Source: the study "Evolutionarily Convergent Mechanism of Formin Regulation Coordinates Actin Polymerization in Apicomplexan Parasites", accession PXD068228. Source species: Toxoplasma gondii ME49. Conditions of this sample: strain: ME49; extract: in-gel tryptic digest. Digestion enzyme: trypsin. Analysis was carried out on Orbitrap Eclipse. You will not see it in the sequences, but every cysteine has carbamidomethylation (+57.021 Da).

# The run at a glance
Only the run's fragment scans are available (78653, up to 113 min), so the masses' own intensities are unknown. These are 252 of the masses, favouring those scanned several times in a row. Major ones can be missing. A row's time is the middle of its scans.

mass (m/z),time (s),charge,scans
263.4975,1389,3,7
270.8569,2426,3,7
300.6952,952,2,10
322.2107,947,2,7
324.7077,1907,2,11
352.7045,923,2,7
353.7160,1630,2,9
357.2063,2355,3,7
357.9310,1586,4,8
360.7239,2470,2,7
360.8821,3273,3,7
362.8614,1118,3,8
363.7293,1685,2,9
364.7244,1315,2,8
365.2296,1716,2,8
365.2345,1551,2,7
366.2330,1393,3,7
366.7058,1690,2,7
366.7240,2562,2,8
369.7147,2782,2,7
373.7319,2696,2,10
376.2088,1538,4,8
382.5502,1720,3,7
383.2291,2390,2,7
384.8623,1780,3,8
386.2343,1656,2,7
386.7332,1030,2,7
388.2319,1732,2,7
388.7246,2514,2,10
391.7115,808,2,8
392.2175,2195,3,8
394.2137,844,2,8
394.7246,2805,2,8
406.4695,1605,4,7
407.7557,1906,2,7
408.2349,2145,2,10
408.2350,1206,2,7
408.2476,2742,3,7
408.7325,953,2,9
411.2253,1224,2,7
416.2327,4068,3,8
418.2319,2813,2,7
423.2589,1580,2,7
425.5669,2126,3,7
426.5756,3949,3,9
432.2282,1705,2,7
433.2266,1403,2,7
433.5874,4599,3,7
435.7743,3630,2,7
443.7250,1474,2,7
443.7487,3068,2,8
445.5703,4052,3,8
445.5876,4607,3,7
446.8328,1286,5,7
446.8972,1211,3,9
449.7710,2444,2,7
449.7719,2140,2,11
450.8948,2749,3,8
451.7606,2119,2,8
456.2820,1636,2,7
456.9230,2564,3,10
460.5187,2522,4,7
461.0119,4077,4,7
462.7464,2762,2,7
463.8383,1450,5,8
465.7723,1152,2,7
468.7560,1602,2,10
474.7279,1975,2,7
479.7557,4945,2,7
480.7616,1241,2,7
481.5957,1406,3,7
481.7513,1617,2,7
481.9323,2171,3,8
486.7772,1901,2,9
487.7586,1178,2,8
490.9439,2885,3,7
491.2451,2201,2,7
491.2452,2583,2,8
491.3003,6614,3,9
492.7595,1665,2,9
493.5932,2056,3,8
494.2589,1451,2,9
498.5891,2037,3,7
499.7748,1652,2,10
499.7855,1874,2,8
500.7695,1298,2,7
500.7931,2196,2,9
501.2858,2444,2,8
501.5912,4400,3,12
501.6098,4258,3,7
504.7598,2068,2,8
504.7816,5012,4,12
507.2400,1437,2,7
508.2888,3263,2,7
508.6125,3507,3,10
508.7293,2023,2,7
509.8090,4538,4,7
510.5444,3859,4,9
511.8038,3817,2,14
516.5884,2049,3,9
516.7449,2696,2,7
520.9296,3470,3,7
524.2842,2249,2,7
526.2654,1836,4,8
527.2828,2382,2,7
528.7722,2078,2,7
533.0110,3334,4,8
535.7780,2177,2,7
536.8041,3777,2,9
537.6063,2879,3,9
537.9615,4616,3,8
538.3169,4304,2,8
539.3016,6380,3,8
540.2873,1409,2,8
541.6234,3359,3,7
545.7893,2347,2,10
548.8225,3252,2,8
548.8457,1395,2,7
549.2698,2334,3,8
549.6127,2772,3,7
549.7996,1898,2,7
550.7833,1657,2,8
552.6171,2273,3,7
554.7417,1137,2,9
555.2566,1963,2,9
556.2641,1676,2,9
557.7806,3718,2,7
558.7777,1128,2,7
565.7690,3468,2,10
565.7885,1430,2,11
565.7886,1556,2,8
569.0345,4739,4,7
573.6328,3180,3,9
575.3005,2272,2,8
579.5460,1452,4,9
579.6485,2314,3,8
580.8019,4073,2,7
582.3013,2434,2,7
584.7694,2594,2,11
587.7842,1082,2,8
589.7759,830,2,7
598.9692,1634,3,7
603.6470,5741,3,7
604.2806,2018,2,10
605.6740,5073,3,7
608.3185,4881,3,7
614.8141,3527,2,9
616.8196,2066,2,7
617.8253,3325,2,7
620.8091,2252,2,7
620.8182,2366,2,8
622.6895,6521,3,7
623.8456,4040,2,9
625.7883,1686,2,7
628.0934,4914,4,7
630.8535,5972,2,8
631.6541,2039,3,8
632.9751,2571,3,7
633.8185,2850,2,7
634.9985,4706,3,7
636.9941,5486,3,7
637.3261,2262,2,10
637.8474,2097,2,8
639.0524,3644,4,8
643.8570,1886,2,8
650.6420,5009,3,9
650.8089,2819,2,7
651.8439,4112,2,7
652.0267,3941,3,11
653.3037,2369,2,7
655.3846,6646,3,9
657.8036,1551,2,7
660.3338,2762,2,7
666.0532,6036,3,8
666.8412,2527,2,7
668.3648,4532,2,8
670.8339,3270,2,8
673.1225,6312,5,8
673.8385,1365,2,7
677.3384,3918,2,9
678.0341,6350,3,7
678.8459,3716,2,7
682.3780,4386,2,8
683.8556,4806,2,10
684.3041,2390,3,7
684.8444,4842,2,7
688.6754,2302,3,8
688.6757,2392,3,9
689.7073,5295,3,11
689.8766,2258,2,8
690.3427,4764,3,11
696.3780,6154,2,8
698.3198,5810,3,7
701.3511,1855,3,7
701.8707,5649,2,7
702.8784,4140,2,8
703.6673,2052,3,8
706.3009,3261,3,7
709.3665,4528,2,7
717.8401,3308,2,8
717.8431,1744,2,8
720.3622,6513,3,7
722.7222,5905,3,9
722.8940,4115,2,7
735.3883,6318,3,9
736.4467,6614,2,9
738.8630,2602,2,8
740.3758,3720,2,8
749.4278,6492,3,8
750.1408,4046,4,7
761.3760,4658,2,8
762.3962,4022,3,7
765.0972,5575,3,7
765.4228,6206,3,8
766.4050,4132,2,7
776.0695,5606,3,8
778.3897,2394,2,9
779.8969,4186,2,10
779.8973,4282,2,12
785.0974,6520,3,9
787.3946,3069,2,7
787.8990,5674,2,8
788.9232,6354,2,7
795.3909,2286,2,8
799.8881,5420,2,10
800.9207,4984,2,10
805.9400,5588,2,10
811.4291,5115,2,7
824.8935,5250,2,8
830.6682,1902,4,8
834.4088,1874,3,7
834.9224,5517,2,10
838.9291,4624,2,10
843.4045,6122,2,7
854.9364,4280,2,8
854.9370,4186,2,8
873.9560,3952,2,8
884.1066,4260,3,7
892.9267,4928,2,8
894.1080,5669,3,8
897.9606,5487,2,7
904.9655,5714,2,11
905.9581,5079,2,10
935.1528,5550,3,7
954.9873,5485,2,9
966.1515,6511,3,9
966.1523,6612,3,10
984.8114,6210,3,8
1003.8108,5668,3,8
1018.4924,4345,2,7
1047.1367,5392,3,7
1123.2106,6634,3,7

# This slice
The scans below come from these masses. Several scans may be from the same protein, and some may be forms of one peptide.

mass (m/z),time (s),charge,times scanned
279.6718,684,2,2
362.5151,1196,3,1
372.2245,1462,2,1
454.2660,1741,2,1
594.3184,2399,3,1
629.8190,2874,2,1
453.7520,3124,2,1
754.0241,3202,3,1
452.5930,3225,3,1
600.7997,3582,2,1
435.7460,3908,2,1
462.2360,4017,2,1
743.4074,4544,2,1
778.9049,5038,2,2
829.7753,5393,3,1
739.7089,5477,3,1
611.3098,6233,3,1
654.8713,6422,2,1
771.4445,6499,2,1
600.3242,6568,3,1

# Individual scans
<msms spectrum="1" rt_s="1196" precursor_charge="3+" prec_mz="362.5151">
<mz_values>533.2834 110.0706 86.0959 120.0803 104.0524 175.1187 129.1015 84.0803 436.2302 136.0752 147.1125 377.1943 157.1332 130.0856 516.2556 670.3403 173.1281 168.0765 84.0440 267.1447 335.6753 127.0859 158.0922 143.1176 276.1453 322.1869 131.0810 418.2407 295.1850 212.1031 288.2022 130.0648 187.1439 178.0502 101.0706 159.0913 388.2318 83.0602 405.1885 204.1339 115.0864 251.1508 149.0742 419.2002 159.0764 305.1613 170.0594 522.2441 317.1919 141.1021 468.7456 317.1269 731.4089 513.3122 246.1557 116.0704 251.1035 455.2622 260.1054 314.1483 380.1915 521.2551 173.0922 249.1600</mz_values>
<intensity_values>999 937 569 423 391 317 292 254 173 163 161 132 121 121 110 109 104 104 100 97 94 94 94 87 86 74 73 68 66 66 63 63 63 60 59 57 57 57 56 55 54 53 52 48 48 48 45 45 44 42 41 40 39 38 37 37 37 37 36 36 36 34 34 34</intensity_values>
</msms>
Sequence: MQGVHPNFR
Probability correct: 0.99
Next best: n/a
From: Dynein heavy chain, cytoplasmic (TGME49_294550, S8FCG7)
Annotation:
| m/z | ion |
|---|---|
| 84.0440 | Q-NH3 immonium |
| 101.0706 | Q immonium |
| 104.0524 | M immonium |
| 110.0706 | H immonium |
| 120.0803 | F immonium |
| 158.0922 | y1-NH3 |
| 175.1187 | y1 |
| 212.1031 | int. PN |
| 260.1054 | b2 |
| 267.1447 | y4^2 |
| 305.1613 | y2-NH3 |
| 317.1269 | b3 |
| 322.1869 | y2 |
| 335.6753 | y5^2 |
| 419.2002 | y3-NH3 |
| 436.2302 | y3 |
| 516.2556 | y4-NH3 |
| 533.2834 | y4 |
| 670.3403 | y5 |

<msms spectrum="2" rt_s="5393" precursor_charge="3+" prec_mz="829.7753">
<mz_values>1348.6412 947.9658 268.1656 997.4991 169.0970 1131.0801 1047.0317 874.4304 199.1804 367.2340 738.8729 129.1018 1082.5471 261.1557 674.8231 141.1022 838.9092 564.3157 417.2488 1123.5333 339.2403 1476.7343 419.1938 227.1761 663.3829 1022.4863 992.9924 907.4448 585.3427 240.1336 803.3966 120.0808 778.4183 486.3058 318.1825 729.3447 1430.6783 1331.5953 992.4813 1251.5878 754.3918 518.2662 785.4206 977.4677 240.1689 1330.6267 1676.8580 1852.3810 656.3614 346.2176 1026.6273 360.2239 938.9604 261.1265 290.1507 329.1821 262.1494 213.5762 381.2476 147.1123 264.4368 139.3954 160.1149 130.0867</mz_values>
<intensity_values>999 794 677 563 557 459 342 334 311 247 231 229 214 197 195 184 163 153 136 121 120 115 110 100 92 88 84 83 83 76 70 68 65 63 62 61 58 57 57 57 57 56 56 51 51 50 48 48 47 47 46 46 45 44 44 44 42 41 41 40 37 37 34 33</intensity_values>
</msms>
Sequence: LIPAVVFAAEKPQTDEDVFGVGGK
Probability correct: 0.99
Next best: n/a
From: Dynein heavy chain, cytoplasmic (TGME49_294550, S8FCG7)
Annotation:
| m/z | ion |
|---|---|
| 120.0808 | F immonium |
| 129.1018 | y1-H2O |
| 130.0867 | y1-NH3 |
| 141.1022 | int. PA-CO |
| 147.1123 | y1 |
| 169.0970 | int. PA |
| 199.1804 | a2 |
| 227.1761 | b2 |
| 261.1557 | y3 |
| 268.1656 | int. PAV |
| 290.1507 | int. FAA |
| 318.1825 | int. VFA |
| 329.1821 | int. AEK |
| 360.2239 | y4 |
| 367.2340 | int. PAVV |
| 381.2476 | int. IPAV |
| 417.2488 | y5 |
| 419.1938 | int. FAAE |
| 564.3157 | y6 |
| 585.3427 | int. PAVVFA |
| 663.3829 | y7 |
| 674.8231 | y13^2 |
| 738.8729 | y14^2 |
| 754.3918 | y22^3 |
| 778.4183 | y8 |
| 803.3966 | y15^2 |
| 838.9092 | y16^2 |
| 874.4304 | y17^2 |
| 907.4448 | y9 |
| 938.9604 | y18-H2O^2 |
| 947.9658 | y18^2 |
| 997.4991 | y19^2 |
| 1022.4863 | y10 |
| 1047.0317 | y20^2 |
| 1082.5471 | y21^2 |
| 1123.5333 | y11 |
| 1131.0801 | y22^2 |
| 1251.5878 | y12 |
| 1330.6267 | y13-H2O |
| 1348.6412 | y13 |
| 1476.7343 | y14 |

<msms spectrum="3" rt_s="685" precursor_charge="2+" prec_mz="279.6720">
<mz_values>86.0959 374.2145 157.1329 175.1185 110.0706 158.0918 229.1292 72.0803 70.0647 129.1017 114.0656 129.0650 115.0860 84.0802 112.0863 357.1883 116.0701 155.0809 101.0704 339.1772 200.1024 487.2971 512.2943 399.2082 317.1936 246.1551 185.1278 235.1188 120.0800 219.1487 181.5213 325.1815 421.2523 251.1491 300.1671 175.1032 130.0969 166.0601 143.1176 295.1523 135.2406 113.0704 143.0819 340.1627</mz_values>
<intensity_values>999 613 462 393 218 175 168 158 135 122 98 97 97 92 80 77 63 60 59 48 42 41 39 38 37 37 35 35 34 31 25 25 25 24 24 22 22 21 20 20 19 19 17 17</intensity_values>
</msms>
Sequence: no reliable match

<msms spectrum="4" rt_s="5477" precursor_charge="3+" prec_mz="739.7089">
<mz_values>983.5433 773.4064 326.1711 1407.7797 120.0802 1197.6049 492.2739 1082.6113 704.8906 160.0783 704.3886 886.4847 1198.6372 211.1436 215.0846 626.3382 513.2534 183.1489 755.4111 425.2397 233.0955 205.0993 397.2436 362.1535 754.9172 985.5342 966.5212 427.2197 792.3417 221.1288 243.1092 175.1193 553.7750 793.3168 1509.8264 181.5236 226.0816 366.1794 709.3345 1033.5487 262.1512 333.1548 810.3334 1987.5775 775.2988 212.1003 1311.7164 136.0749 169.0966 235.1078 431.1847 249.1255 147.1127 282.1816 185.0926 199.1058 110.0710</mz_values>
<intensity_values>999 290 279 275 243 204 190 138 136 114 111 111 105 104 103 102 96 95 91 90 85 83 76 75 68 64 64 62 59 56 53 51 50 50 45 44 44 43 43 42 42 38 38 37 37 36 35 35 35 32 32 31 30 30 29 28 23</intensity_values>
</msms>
Sequence: MTFSNQTPLDVPLFLNHSR
Probability correct: 0.99
Next best: n/a
From: Dynein heavy chain, cytoplasmic (TGME49_294550, S8FCG7)
Annotation:
| m/z | ion |
|---|---|
| 110.0710 | H immonium |
| 120.0802 | F immonium |
| 175.1193 | y1 |
| 183.1489 | int. PL-CO |
| 199.1058 | int. TP |
| 205.0993 | a2 |
| 211.1436 | int. PL |
| 215.0846 | b2-H2O |
| 221.1288 | int. TF-CO |
| 233.0955 | b2 |
| 235.1078 | int. FS |
| 243.1092 | int. NQ |
| 249.1255 | int. TF |
| 262.1512 | y2 |
| 326.1711 | int. PLD |
| 362.1535 | b3-H2O |
| 425.2397 | int. PLDV |
| 427.2197 | int. TPLD |
| 492.2739 | y8^2 |
| 513.2534 | y4 |
| 626.3382 | y5 |
| 704.3886 | y12^2 |
| 704.8906 | y12^2 M+1 |
| 754.9172 | y13^2 |
| 773.4064 | y6 |
| 792.3417 | b7-H2O |
| 793.3168 | b7-NH3 |
| 886.4847 | y7 |
| 966.5212 | y8-NH3 |
| 983.5433 | y8 |
| 1082.6113 | y9 |
| 1407.7797 | y12 |

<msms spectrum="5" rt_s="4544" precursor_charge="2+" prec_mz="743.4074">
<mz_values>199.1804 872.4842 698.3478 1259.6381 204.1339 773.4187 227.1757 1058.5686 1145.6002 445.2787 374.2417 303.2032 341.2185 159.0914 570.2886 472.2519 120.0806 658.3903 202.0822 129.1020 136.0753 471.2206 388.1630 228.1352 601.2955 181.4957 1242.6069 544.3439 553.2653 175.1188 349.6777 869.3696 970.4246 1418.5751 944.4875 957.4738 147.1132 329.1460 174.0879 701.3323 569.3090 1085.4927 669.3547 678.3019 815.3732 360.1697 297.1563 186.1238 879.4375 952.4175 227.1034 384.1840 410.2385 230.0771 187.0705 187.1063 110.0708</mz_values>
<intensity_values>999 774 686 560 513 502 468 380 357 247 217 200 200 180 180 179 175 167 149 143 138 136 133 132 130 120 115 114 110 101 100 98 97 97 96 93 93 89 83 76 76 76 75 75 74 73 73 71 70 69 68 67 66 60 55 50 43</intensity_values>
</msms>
Sequence: IINSWVDNVAAVGK
Probability correct: 0.99
Next best: n/a
From: Dynein heavy chain, cytoplasmic (TGME49_294550, S8FCG7)
Annotation:
| m/z | ion |
|---|---|
| 129.1020 | y1-H2O |
| 147.1132 | y1 |
| 159.0914 | W immonium |
| 174.0879 | int. NS-CO |
| 186.1238 | y2-H2O |
| 187.1063 | y2-NH3 |
| 199.1804 | a2 |
| 202.0822 | int. NS |
| 204.1339 | y2 |
| 227.1757 | b2 |
| 228.1352 | int. IN |
| 230.0771 | int. DN |
| 303.2032 | y3 |
| 329.1460 | int. VDN |
| 341.2185 | b3 |
| 374.2417 | y4 |
| 388.1630 | int. NSW |
| 410.2385 | b4-H2O |
| 445.2787 | y5 |
| 544.3439 | y6 |
| 658.3903 | y7 |
| 773.4187 | y8 |
| 872.4842 | y9 |
| 1058.5686 | y10 |
| 1145.6002 | y11 |
| 1242.6069 | y12-NH3 |
| 1259.6381 | y12 |

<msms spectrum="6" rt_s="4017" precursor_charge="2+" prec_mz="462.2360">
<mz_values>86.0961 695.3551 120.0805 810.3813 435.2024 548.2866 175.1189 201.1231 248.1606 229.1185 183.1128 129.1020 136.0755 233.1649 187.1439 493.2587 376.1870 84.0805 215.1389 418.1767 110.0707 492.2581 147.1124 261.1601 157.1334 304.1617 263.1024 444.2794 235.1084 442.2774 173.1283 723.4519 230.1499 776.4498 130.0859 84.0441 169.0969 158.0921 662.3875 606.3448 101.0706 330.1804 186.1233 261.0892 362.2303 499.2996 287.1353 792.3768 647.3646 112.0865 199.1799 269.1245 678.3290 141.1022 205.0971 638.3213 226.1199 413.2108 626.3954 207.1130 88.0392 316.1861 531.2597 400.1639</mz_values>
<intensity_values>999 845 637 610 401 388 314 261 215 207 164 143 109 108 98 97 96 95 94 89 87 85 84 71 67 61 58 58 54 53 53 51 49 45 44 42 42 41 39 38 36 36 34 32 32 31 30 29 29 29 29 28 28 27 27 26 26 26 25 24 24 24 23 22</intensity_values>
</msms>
Sequence: LDFLMER
Probability correct: 0.99
Next best: n/a
From: Dynein heavy chain, cytoplasmic (TGME49_294550, S8FCG7)
Annotation:
| m/z | ion |
|---|---|
| 84.0441 | E-H2O immonium |
| 86.0961 | L/I immonium |
| 88.0392 | D immonium |
| 112.0865 | R-NH3 immonium |
| 120.0805 | F immonium |
| 158.0921 | y1-NH3 |
| 175.1189 | y1 |
| 201.1231 | a2 |
| 229.1185 | b2 |
| 233.1649 | int. FL-CO |
| 235.1084 | int. DF-CO |
| 261.0892 | int. ME |
| 261.1601 | int. FL |
| 263.1024 | int. DF |
| 287.1353 | y2-NH3 |
| 304.1617 | y2 |
| 376.1870 | b3 |
| 418.1767 | y3-NH3 |
| 435.2024 | y3 |
| 531.2597 | y4-NH3 |
| 548.2866 | y4 |
| 678.3290 | y5-NH3 |
| 695.3551 | y5 |
| 792.3768 | y6-H2O |
| 810.3813 | y6 |

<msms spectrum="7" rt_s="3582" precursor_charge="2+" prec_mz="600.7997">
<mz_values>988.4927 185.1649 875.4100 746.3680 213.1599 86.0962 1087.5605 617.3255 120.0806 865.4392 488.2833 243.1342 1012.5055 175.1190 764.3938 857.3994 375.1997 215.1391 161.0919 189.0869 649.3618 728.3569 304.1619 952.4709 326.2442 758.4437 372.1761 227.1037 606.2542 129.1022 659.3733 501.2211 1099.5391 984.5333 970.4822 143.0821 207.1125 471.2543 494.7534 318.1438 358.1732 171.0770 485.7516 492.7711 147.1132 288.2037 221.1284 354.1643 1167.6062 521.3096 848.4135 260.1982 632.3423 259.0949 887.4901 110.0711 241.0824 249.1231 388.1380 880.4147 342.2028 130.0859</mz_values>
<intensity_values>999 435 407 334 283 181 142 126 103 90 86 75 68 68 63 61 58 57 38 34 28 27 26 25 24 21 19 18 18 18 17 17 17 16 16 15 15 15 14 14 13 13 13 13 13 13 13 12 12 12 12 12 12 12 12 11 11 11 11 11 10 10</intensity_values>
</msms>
Sequence: TSFTDQNFLK
Probability correct: 0.99
Next best: n/a
From: Dynein heavy chain, cytoplasmic (TGME49_294550, S8FCG7)
Annotation:
| m/z | ion |
|---|---|
| 86.0962 | L/I immonium |
| 120.0806 | F immonium |
| 129.1022 | y1-H2O |
| 130.0859 | y1-NH3 |
| 147.1132 | y1 |
| 161.0919 | a2 |
| 171.0770 | b2-H2O |
| 189.0869 | b2 |
| 260.1982 | y2 |
| 318.1438 | b3-H2O |
| 521.3096 | y4 |
| 632.3423 | y5-NH3 |
| 649.3618 | y5 |
| 764.3938 | y6 |
| 848.4135 | y7-NH3 |
| 865.4392 | y7 |
| 1012.5055 | y8 |
| 1099.5391 | y9 |
Apparently also in the isolation window: IVLEEELAER (2+), giving y1 175.1190, b2 213.1599, y2 304.1619, b3 326.2442, y3 375.1997, y4 488.2833, y5 617.3255, y6 746.3680, y7 875.4100, y8 988.4927, y9 1087.5605

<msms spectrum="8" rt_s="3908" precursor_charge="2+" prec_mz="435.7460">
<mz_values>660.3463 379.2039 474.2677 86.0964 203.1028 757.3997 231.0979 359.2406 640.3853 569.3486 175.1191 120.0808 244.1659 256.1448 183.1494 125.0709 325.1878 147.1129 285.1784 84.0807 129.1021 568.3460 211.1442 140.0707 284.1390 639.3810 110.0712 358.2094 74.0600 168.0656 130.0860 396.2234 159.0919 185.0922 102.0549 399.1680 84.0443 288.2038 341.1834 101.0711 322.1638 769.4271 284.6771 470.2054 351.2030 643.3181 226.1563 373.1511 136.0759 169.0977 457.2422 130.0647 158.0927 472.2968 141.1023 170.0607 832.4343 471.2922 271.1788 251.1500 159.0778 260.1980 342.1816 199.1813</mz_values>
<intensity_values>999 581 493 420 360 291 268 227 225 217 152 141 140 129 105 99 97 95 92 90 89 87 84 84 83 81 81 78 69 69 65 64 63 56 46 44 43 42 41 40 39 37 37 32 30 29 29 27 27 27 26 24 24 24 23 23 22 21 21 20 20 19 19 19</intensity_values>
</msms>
Sequence: LPWDAIR
Probability correct: 0.99
Next best: n/a
From: Dynein heavy chain, cytoplasmic (TGME49_294550, S8FCG7)
Annotation:
| m/z | ion |
|---|---|
| 86.0964 | L/I immonium |
| 158.0927 | y1-NH3 |
| 159.0919 | W immonium |
| 175.1191 | y1 |
| 183.1494 | a2 |
| 211.1442 | b2 |
| 256.1448 | int. PW-CO |
| 271.1788 | y2-NH3 |
| 284.1390 | int. PW |
| 288.2038 | y2 |
| 322.1638 | y5-NH3^2 |
| 359.2406 | y3 |
| 373.1511 | int. WDA |
| 379.2039 | y6^2 |
| 399.1680 | int. PWD |
| 457.2422 | y4-NH3 |
| 470.2054 | int. PWDA |
| 474.2677 | y4 |
| 643.3181 | y5-NH3 |
| 660.3463 | y5 |
| 757.3997 | y6 |

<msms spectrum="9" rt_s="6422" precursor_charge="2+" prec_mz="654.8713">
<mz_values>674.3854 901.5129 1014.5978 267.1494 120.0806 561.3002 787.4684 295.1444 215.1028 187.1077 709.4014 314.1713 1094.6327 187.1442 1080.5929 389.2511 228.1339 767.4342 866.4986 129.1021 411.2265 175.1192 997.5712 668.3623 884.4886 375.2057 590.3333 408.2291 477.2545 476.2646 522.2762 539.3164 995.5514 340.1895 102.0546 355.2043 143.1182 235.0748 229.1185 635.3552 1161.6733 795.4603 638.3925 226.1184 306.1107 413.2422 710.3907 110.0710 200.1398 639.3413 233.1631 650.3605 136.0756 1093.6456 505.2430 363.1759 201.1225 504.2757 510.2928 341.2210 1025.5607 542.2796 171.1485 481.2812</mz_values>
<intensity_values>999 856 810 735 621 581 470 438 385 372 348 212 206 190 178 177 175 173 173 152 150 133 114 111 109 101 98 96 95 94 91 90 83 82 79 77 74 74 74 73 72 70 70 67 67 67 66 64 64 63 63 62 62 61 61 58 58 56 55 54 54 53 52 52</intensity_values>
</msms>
Sequence: FFLNILGDTLR
Probability correct: 0.99
Next best: n/a
From: Dynein heavy chain, cytoplasmic (TGME49_294550, S8FCG7)
Annotation:
| m/z | ion |
|---|---|
| 120.0806 | F immonium |
| 175.1192 | y1 |
| 200.1398 | int. LN-CO |
| 228.1339 | int. LN |
| 267.1494 | a2 |
| 295.1444 | b2 |
| 341.2210 | int. LNI |
| 375.2057 | int. FLN |
| 389.2511 | y3 |
| 408.2291 | b3 |
| 504.2757 | y4 |
| 505.2430 | b4-NH3 |
| 522.2762 | b4 |
| 561.3002 | y5 |
| 635.3552 | b5 |
| 674.3854 | y6 |
| 787.4684 | y7 |
| 884.4886 | y8-NH3 |
| 901.5129 | y8 |
| 997.5712 | y9-NH3 |
| 1014.5978 | y9 |
| 1161.6733 | y10 |

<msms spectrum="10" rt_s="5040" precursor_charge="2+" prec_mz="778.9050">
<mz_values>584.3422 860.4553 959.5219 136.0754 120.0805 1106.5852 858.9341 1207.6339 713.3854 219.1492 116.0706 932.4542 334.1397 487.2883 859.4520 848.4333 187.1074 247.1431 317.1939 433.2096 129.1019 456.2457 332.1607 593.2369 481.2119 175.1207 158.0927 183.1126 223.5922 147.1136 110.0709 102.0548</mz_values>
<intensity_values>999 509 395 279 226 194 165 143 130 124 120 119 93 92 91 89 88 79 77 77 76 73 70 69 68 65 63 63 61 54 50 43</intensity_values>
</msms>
Sequence: VSYTFVFEPPSGVK
Probability correct: 0.99
Next best: n/a
From: Dynein heavy chain, cytoplasmic (TGME49_294550, S8FCG7)
Annotation:
| m/z | ion |
|---|---|
| 102.0548 | E immonium |
| 120.0805 | F immonium |
| 129.1019 | y1-H2O |
| 136.0754 | Y immonium |
| 147.1136 | y1 |
| 187.1074 | b2 |
| 219.1492 | int. FV-CO |
| 247.1431 | int. FV |
| 332.1607 | b3-H2O |
| 433.2096 | b4-H2O |
| 487.2883 | y5 |
| 584.3422 | y6 |
| 713.3854 | y7 |
| 860.4553 | y8 |
| 959.5219 | y9 |
| 1106.5852 | y10 |
| 1207.6339 | y11 |

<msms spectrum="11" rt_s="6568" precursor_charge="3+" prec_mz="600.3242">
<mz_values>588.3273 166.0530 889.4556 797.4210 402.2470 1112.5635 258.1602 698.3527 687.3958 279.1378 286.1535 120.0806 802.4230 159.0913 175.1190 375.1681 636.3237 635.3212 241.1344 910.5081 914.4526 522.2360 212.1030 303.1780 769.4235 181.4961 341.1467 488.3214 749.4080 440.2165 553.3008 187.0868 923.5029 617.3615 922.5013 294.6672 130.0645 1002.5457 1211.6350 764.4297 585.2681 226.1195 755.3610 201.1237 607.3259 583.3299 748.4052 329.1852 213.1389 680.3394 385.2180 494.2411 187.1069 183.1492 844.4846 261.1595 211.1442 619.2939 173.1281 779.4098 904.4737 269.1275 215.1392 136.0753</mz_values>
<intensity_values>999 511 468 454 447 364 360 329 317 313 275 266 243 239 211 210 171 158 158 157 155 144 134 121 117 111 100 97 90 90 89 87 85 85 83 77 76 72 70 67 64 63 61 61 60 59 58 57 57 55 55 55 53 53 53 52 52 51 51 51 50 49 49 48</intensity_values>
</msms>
Sequence: LPFPQDVLSDVWVQR
Probability correct: 0.99
Next best: n/a
From: Dynein heavy chain, cytoplasmic (TGME49_294550, S8FCG7)
Annotation:
| m/z | ion |
|---|---|
| 120.0806 | F immonium |
| 159.0913 | W immonium |
| 173.1281 | int. LS-CO |
| 175.1190 | y1 |
| 183.1492 | a2 |
| 201.1237 | int. LS |
| 211.1442 | b2 |
| 226.1195 | int. PQ |
| 286.1535 | y2-NH3 |
| 294.6672 | y4^2 |
| 303.1780 | y2 |
| 341.1467 | int. PQD |
| 385.2180 | y3-NH3 |
| 402.2470 | y3 |
| 440.2165 | int. PQDV |
| 553.3008 | int. PQDVL |
| 583.3299 | b5 |
| 585.2681 | int. PFPQD |
| 588.3273 | y4 |
| 680.3394 | b6-H2O |
| 687.3958 | y5 |
| 698.3527 | b6 |
| 769.4235 | a7 |
| 779.4098 | b7-H2O |
| 797.4210 | b7 |
| 802.4230 | y6 |
| 889.4556 | y7 |
| 910.5081 | b8 |
| 1002.5457 | y8 |
| 1112.5635 | b10 |
| 1211.6350 | b11 |

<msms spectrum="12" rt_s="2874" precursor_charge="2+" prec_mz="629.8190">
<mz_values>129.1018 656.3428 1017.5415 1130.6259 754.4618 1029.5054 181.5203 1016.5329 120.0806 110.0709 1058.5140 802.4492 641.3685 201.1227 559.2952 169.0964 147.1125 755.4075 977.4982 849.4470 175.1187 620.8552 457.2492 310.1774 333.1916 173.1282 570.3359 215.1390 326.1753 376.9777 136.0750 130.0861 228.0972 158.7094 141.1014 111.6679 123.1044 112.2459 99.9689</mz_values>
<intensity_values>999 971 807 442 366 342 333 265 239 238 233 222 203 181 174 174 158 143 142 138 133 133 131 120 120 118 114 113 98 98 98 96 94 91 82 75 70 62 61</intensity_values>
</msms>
Sequence: ISSSEVPPEWK
Probability correct: 0.99
Next best: n/a
From: Dynein heavy chain, cytoplasmic (TGME49_294550, S8FCG7)
Annotation:
| m/z | ion |
|---|---|
| 129.1018 | y1-H2O |
| 130.0861 | y1-NH3 |
| 147.1125 | y1 |
| 173.1282 | a2 |
| 201.1227 | b2 |
| 333.1916 | y2 |
| 656.3428 | y5 |
| 755.4075 | y6 |
| 1058.5140 | y9 |

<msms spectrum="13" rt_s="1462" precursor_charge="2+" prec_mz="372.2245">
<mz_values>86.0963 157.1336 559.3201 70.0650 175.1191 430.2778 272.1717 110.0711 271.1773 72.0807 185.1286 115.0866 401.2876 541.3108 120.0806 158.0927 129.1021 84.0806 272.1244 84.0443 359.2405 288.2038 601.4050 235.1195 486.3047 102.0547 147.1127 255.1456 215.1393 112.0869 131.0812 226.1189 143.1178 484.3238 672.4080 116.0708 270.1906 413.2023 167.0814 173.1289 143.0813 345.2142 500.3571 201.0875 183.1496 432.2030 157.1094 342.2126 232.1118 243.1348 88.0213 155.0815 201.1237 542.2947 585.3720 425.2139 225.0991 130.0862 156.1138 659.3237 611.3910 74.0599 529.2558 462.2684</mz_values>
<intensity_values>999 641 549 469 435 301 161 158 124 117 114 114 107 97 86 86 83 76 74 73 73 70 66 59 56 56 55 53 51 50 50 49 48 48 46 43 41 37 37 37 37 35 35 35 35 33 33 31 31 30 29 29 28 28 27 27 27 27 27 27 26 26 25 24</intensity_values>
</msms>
Sequence: ALEAALR
Probability correct: 0.99
Next best: n/a
From: Dynein heavy chain, cytoplasmic (TGME49_294550, S8FCG7)
Annotation:
| m/z | ion |
|---|---|
| 84.0443 | E-H2O immonium |
| 86.0963 | L/I immonium |
| 102.0547 | E immonium |
| 112.0869 | R-NH3 immonium |
| 115.0866 | int. AA-CO |
| 143.0813 | int. AA |
| 157.1094 | y1-H2O |
| 157.1336 | a2 |
| 158.0927 | y1-NH3 |
| 175.1191 | y1 |
| 185.1286 | b2 |
| 201.0875 | int. EA |
| 215.1393 | int. LE-CO |
| 243.1348 | int. LE |
| 270.1906 | y2-H2O |
| 271.1773 | y2-NH3 |
| 272.1244 | int. EAA |
| 288.2038 | y2 |
| 342.2126 | y3-NH3 |
| 359.2405 | y3 |
| 430.2778 | y4 |
| 541.3108 | y5-H2O |
| 542.2947 | y5-NH3 |
| 559.3201 | y5 |
| 672.4080 | y6 |

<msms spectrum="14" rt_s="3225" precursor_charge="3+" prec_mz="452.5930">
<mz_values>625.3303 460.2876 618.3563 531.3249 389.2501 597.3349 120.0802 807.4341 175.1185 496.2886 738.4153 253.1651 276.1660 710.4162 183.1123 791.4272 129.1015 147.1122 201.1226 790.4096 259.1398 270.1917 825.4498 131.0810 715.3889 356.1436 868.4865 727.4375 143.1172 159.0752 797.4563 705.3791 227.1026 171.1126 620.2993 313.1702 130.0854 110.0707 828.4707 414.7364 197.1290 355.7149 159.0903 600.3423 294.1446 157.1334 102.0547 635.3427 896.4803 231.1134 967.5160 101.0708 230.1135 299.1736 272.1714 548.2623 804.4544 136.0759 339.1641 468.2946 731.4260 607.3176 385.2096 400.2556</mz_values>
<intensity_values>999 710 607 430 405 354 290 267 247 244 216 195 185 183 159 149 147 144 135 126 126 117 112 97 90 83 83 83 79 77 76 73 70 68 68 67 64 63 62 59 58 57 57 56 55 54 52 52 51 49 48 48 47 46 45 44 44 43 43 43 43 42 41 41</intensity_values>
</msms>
Sequence: IRPEELSAALTR
Probability correct: 0.99
Next best: n/a
From: Dynein heavy chain, cytoplasmic (TGME49_294550, S8FCG7)
Annotation:
| m/z | ion |
|---|---|
| 102.0547 | E immonium |
| 131.0810 | int. SA-CO |
| 159.0752 | int. SA |
| 175.1185 | y1 |
| 183.1123 | int. LS-H2O |
| 201.1226 | int. LS |
| 227.1026 | int. PE |
| 230.1135 | int. SAA |
| 253.1651 | b2-NH3 |
| 259.1398 | y2-NH3 |
| 270.1917 | b2 |
| 276.1660 | y2 |
| 313.1702 | b5^2 |
| 356.1436 | int. PEE |
| 389.2501 | y3 |
| 460.2876 | y4 |
| 468.2946 | a4 |
| 496.2886 | b4 |
| 531.3249 | y5 |
| 597.3349 | a5 |
| 600.3423 | y6-H2O |
| 607.3176 | b5-H2O |
| 618.3563 | y6 |
| 625.3303 | b5 |
| 710.4162 | a6 |
| 738.4153 | b6 |
| 797.4563 | a7 |
| 807.4341 | b7-H2O |
| 825.4498 | b7 |
| 868.4865 | a8 |
| 896.4803 | b8 |
| 967.5160 | b9 |

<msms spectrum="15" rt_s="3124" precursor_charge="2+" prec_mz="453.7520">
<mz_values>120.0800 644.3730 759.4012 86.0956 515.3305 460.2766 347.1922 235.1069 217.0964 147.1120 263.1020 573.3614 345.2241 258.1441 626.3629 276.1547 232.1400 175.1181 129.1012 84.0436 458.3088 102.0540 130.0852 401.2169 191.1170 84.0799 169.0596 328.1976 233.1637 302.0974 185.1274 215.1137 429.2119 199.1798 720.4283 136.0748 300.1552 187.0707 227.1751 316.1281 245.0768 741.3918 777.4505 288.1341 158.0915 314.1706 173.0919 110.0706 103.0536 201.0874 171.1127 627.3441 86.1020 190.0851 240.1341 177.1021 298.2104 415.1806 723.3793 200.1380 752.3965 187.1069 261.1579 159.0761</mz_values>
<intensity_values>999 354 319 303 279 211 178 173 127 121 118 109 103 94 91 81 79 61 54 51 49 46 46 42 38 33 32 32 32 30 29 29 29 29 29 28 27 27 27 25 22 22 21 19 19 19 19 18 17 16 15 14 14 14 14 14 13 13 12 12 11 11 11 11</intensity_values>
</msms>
Sequence: EGFLLAEK
Probability correct: 0.99
Next best: n/a
From: Dynein heavy chain, cytoplasmic (TGME49_294550, S8FCG7)
Annotation:
| m/z | ion |
|---|---|
| 84.0436 | E-H2O immonium |
| 84.0799 | K-NH3 immonium |
| 86.0956 | L/I immonium |
| 102.0540 | a1 |
| 120.0800 | F immonium |
| 129.1012 | y1-H2O |
| 130.0852 | y1-NH3 |
| 147.1120 | y1 |
| 159.0761 | a2 |
| 169.0596 | b2-H2O |
| 173.0919 | int. AE-CO |
| 185.1274 | int. LA |
| 187.0707 | b2 |
| 199.1798 | int. LL-CO |
| 201.0874 | int. AE |
| 227.1751 | int. LL |
| 233.1637 | int. FL-CO |
| 258.1441 | y2-H2O |
| 261.1579 | int. FL |
| 276.1547 | y2 |
| 298.2104 | int. LLA |
| 314.1706 | int. LAE |
| 316.1281 | b3-H2O |
| 347.1922 | y3 |
| 429.2119 | b4-H2O |
| 460.2766 | y4 |
| 573.3614 | y5 |
| 720.4283 | y6 |
| 777.4505 | y7 |
Apparently also in the isolation window: FDEGLLGR (2+), giving y1 175.1181, y2 232.1400, b2 263.1020, y3 345.2241, y4 458.3088, y5 515.3305, y6 644.3730, y7 759.4012

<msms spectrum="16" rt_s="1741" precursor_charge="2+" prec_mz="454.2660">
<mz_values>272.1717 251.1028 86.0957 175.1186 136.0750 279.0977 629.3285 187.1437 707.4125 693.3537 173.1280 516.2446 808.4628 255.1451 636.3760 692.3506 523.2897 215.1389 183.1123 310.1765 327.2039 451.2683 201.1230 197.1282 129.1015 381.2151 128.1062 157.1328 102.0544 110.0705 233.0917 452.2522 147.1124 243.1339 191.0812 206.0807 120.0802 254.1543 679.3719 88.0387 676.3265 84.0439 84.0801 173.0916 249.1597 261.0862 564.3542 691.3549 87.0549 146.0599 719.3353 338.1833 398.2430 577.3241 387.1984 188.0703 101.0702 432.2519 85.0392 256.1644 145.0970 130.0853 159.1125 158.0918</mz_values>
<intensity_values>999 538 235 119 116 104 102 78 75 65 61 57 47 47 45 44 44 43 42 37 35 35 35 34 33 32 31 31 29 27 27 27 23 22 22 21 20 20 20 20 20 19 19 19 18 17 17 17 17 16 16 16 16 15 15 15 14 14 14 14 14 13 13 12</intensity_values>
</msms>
Sequence: VTALAAAYK
Probability correct: 0.99
Next best: n/a
From: Dynein heavy chain, cytoplasmic (TGME49_294550, S8FCG7)
Annotation:
| m/z | ion |
|---|---|
| 84.0801 | K-NH3 immonium |
| 86.0957 | L/I immonium |
| 129.1015 | y1-H2O |
| 130.0853 | y1-NH3 |
| 136.0750 | Y immonium |
| 147.1124 | y1 |
| 173.1280 | a2 |
| 183.1123 | b2-H2O |
| 201.1230 | b2 |
| 254.1543 | b3-H2O |
| 256.1644 | int. ALA |
| 310.1765 | y2 |
| 327.2039 | int. ALAA |
| 381.2151 | y3 |
| 452.2522 | y4 |
| 523.2897 | y5 |
| 636.3760 | y6 |
| 707.4125 | y7 |
| 808.4628 | y8 |

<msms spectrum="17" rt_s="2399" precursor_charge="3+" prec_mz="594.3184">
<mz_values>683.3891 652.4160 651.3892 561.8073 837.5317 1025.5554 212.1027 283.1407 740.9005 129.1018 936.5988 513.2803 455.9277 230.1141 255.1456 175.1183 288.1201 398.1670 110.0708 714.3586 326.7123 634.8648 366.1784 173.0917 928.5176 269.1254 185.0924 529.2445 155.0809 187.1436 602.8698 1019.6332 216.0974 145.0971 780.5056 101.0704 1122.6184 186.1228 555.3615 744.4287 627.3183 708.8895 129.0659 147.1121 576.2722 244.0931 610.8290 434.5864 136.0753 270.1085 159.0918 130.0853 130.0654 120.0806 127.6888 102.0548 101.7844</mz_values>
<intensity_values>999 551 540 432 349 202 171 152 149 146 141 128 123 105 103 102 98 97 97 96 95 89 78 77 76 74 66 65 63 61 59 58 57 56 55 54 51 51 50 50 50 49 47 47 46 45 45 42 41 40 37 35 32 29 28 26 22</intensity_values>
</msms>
Sequence: GATADPGGAM(+15.99)VGKPPLVAR
Probability correct: 0.99
Next best: n/a
From: Dynein heavy chain, cytoplasmic (TGME49_294550, S8FCG7)
Annotation:
| m/z | ion |
|---|---|
| 101.0704 | a2 |
| 129.0659 | b2 |
| 145.0971 | int. AT-CO |
| 155.0809 | int. PG |
| 173.0917 | int. AT |
| 175.1183 | y1 |
| 186.1228 | int. GK |
| 212.1027 | b3-H2O |
| 230.1141 | b3 |
| 270.1085 | int. DPG |
| 283.1407 | b4-H2O |
| 288.1201 | int. TAD |
| 326.7123 | y6^2 |
| 398.1670 | b5-H2O |
| 529.2445 | int. PGGAM(+15.99)V |
| 555.3615 | y5 |
| 634.8648 | y13^2 |
| 651.3892 | y14-CH4SO^2 |
| 652.4160 | y6 |
| 683.3891 | y14^2 |
| 740.9005 | y15^2 |
| 780.5056 | y7 |
| 837.5317 | y8 |
| 936.5988 | y9 |
| 1019.6332 | y10-CH4SO |

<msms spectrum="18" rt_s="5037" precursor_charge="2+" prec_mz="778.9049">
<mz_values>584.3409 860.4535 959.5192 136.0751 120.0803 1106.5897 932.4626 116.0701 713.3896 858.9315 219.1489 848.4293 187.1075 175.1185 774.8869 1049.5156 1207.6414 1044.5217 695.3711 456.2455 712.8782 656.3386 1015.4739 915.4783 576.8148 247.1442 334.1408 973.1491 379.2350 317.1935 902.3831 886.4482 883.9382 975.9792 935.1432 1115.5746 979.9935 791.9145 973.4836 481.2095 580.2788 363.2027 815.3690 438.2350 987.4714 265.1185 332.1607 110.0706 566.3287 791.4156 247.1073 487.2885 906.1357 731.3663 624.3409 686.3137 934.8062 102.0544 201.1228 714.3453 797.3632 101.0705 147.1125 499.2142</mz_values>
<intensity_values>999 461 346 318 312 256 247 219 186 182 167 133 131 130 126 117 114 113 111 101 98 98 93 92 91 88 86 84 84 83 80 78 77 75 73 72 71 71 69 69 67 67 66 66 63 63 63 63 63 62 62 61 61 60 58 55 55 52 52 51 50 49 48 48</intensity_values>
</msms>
Same precursor as scan 10 and at about the same time. Recurring here: scan 10's y1, y5, y6, y7, y8, y9, y10 and y11.
Sequence: VSYTFVFEPPSGVK
Probability correct: 0.99
Next best: n/a
From: Dynein heavy chain, cytoplasmic (TGME49_294550, S8FCG7)
Annotation:
| m/z | ion |
|---|---|
| 102.0544 | E immonium |
| 120.0803 | F immonium |
| 136.0751 | Y immonium |
| 147.1125 | y1 |
| 187.1075 | b2 |
| 219.1489 | int. FV-CO |
| 247.1073 | int. YT-H2O |
| 247.1442 | int. FV |
| 265.1185 | int. YT |
| 332.1607 | b3-H2O |
| 438.2350 | int. PPSGV |
| 487.2885 | y5 |
| 566.3287 | y6-H2O |
| 580.2788 | b5-H2O |
| 584.3409 | y6 |
| 695.3711 | y7-H2O |
| 713.3896 | y7 |
| 860.4535 | y8 |
| 959.5192 | y9 |
| 973.4836 | b8 |
| 1106.5897 | y10 |
| 1207.6414 | y11 |

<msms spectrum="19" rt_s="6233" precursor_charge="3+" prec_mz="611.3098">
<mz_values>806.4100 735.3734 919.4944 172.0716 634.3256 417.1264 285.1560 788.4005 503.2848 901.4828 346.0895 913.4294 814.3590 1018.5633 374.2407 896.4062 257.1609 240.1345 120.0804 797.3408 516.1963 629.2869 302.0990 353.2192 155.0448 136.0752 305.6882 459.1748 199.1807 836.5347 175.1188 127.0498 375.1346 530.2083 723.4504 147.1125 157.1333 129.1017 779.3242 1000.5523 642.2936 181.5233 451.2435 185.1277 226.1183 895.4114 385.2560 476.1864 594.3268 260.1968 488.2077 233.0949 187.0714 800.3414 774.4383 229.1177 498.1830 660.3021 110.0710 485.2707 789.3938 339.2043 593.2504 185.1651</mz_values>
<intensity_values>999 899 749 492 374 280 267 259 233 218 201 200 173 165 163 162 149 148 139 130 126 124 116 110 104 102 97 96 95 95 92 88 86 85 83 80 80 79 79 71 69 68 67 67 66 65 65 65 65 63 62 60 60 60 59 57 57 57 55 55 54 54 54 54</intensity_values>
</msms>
Sequence: GNILDDDAVLATMENLK
Probability correct: 0.99
Next best: n/a
From: Dynein heavy chain, cytoplasmic (TGME49_294550, S8FCG7)
Annotation:
| m/z | ion |
|---|---|
| 129.1017 | y1-H2O |
| 147.1125 | y1 |
| 155.0448 | b2-NH3 |
| 157.1333 | int. LA-CO |
| 172.0716 | b2 |
| 185.1277 | int. LA |
| 187.0714 | int. DA |
| 229.1177 | int. LD |
| 233.0949 | int. TM |
| 257.1609 | a3 |
| 260.1968 | y2 |
| 285.1560 | b3 |
| 302.0990 | int. DDA |
| 346.0895 | int. DDD |
| 374.2407 | y3 |
| 375.1346 | int. MEN |
| 417.1264 | int. DDDA |
| 451.2435 | y8-H2O^2 |
| 459.1748 | int. LDDD |
| 485.2707 | y4-H2O |
| 503.2848 | y4 |
| 634.3256 | y5 |
| 735.3734 | y6 |
| 788.4005 | y7-H2O |
| 797.3408 | b8-NH3 |
| 806.4100 | y7 |
| 814.3590 | b8 |
| 895.4114 | b9-H2O |
| 896.4062 | b9-NH3 |
| 901.4828 | y8-H2O |
| 913.4294 | b9 |
| 919.4944 | y8 |
| 1000.5523 | y9-H2O |
| 1018.5633 | y9 |

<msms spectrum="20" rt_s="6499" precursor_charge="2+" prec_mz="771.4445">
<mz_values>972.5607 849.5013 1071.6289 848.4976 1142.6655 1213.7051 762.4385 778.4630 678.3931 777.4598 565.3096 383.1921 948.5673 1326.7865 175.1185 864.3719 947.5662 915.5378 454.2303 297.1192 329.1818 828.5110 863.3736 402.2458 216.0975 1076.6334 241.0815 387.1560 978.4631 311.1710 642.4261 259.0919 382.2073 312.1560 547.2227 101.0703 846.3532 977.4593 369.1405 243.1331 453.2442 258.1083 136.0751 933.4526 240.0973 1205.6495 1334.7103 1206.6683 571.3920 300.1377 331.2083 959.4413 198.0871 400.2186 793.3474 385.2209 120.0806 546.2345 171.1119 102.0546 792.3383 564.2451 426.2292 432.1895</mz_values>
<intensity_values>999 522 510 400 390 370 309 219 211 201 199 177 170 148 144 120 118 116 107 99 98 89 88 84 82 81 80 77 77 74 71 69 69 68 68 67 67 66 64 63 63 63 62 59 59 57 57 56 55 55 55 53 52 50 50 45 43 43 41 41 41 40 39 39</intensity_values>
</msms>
Sequence: QSLAAVGSWAAVLLR
Probability correct: 0.99
Next best: n/a
From: Dynein heavy chain, cytoplasmic (TGME49_294550, S8FCG7)
Annotation:
| m/z | ion |
|---|---|
| 101.0703 | a1 |
| 171.1119 | int. AV |
| 175.1185 | y1 |
| 198.0871 | b2-H2O |
| 216.0975 | b2 |
| 311.1710 | b3-H2O |
| 312.1560 | b3-NH3 |
| 329.1818 | b3 |
| 382.2073 | b4-H2O |
| 383.1921 | b4-NH3 |
| 400.2186 | b4 |
| 453.2442 | b5-H2O |
| 454.2303 | b5-NH3 |
| 571.3920 | y5 |
| 642.4261 | y6 |
| 762.4385 | precursor-H2O^2 |
| 828.5110 | y7 |
| 915.5378 | y8 |
| 972.5607 | y9 |
| 1071.6289 | y10 |
| 1142.6655 | y11 |
| 1213.7051 | y12 |
| 1326.7865 | y13 |

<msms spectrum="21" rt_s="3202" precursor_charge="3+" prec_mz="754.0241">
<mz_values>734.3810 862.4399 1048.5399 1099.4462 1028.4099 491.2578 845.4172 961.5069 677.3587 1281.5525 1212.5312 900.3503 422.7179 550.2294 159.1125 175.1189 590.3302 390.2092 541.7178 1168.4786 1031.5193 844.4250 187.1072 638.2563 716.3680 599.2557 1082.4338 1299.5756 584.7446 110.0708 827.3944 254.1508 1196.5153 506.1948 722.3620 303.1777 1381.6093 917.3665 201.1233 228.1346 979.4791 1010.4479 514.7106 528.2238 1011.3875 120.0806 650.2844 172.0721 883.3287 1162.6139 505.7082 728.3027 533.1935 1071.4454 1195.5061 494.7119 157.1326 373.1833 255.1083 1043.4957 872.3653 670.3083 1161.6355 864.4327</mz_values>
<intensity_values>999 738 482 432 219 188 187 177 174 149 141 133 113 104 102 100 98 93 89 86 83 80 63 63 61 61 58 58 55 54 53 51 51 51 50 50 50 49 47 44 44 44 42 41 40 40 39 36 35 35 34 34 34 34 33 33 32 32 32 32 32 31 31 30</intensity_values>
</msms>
Sequence: GNEEAHDFQAISVQGSVTSGAR
Probability correct: 0.99
Next best: n/a
From: Dynein heavy chain, cytoplasmic (TGME49_294550, S8FCG7)
Annotation:
| m/z | ion |
|---|---|
| 110.0708 | H immonium |
| 120.0806 | F immonium |
| 159.1125 | int. SV-CO |
| 172.0721 | b2 |
| 175.1189 | y1 |
| 187.1072 | int. SV |
| 201.1233 | int. IS |
| 228.1346 | int. VQ |
| 303.1777 | y3 |
| 373.1833 | y4-NH3 |
| 390.2092 | y4 |
| 422.7179 | y9-H2O^2 |
| 491.2578 | y5 |
| 505.7082 | b9-H2O^2 |
| 506.1948 | b9-NH3^2 |
| 514.7106 | b9^2 |
| 528.2238 | int. HDFQ |
| 541.7178 | b10-NH3^2 |
| 550.2294 | b10^2 |
| 590.3302 | y6 |
| 638.2563 | b6 |
| 650.2844 | b12^2 |
| 677.3587 | y7 |
| 716.3680 | y8-H2O |
| 734.3810 | y8 |
| 844.4250 | y9-H2O |
| 845.4172 | y9-NH3 |
| 862.4399 | y9 |
| 883.3287 | b8-NH3 |
| 900.3503 | b8 |
| 961.5069 | y10 |
| 1011.3875 | b9-NH3 |
| 1028.4099 | b9 |
| 1031.5193 | y11-NH3 |
| 1048.5399 | y11 |
| 1071.4454 | a10 |
| 1099.4462 | b10 |
| 1161.6355 | y12 |
| 1195.5061 | b11-NH3 |
| 1212.5312 | b11 |
| 1281.5525 | b12-H2O |
| 1299.5756 | b12 |
| 1381.6093 | b13-NH3 |

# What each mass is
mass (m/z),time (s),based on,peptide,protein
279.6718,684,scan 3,not assigned,-
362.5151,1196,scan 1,MQGVHPNFR,"Dynein heavy chain, cytoplasmic (S8FCG7)"
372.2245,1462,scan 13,ALEAALR,"Dynein heavy chain, cytoplasmic (S8FCG7)"
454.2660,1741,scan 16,VTALAAAYK,"Dynein heavy chain, cytoplasmic (S8FCG7)"
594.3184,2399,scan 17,GATADPGGAM(+15.99)VGKPPLVAR,"Dynein heavy chain, cytoplasmic (S8FCG7)"
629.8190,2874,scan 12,ISSSEVPPEWK,"Dynein heavy chain, cytoplasmic (S8FCG7)"
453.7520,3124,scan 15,EGFLLAEK,"Dynein heavy chain, cytoplasmic (S8FCG7)"
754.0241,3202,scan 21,GNEEAHDFQAISVQGSVTSGAR,"Dynein heavy chain, cytoplasmic (S8FCG7)"
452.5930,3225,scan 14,IRPEELSAALTR,"Dynein heavy chain, cytoplasmic (S8FCG7)"
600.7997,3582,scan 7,TSFTDQNFLK,"Dynein heavy chain, cytoplasmic (S8FCG7)"
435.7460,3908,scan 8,LPWDAIR,"Dynein heavy chain, cytoplasmic (S8FCG7)"
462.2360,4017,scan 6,LDFLMER,"Dynein heavy chain, cytoplasmic (S8FCG7)"
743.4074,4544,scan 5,IINSWVDNVAAVGK,"Dynein heavy chain, cytoplasmic (S8FCG7)"
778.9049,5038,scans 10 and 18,VSYTFVFEPPSGVK,"Dynein heavy chain, cytoplasmic (S8FCG7)"
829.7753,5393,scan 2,LIPAVVFAAEKPQTDEDVFGVGGK,"Dynein heavy chain, cytoplasmic (S8FCG7)"
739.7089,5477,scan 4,MTFSNQTPLDVPLFLNHSR,"Dynein heavy chain, cytoplasmic (S8FCG7)"
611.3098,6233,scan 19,GNILDDDAVLATMENLK,"Dynein heavy chain, cytoplasmic (S8FCG7)"
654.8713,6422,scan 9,FFLNILGDTLR,"Dynein heavy chain, cytoplasmic (S8FCG7)"
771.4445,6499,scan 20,QSLAAVGSWAAVLLR,"Dynein heavy chain, cytoplasmic (S8FCG7)"
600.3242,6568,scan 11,LPFPQDVLSDVWVQR,"Dynein heavy chain, cytoplasmic (S8FCG7)"

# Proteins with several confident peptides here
- Scans 1, 2, 4, 5, 6, 7, 8, 9, 10, 11, 12, 13, 14, 15, 16, 17, 18, 19, 20 and 21: 19 peptides of Dynein heavy chain, cytoplasmic (TGME49_294550, S8FCG7). These scans cover residues 3801-3817, 3947-3963, 4020-4030, 4046-4052, 4181-4204, 4283-4291, 4303-4310, 4344-4352, 4370-4383, 4406-4424, 4466-4479, 4497-4503, 4605-4641, 4754-4764, 4808-4819, 4923-4941 and 4950-4964 of its 4974 residues.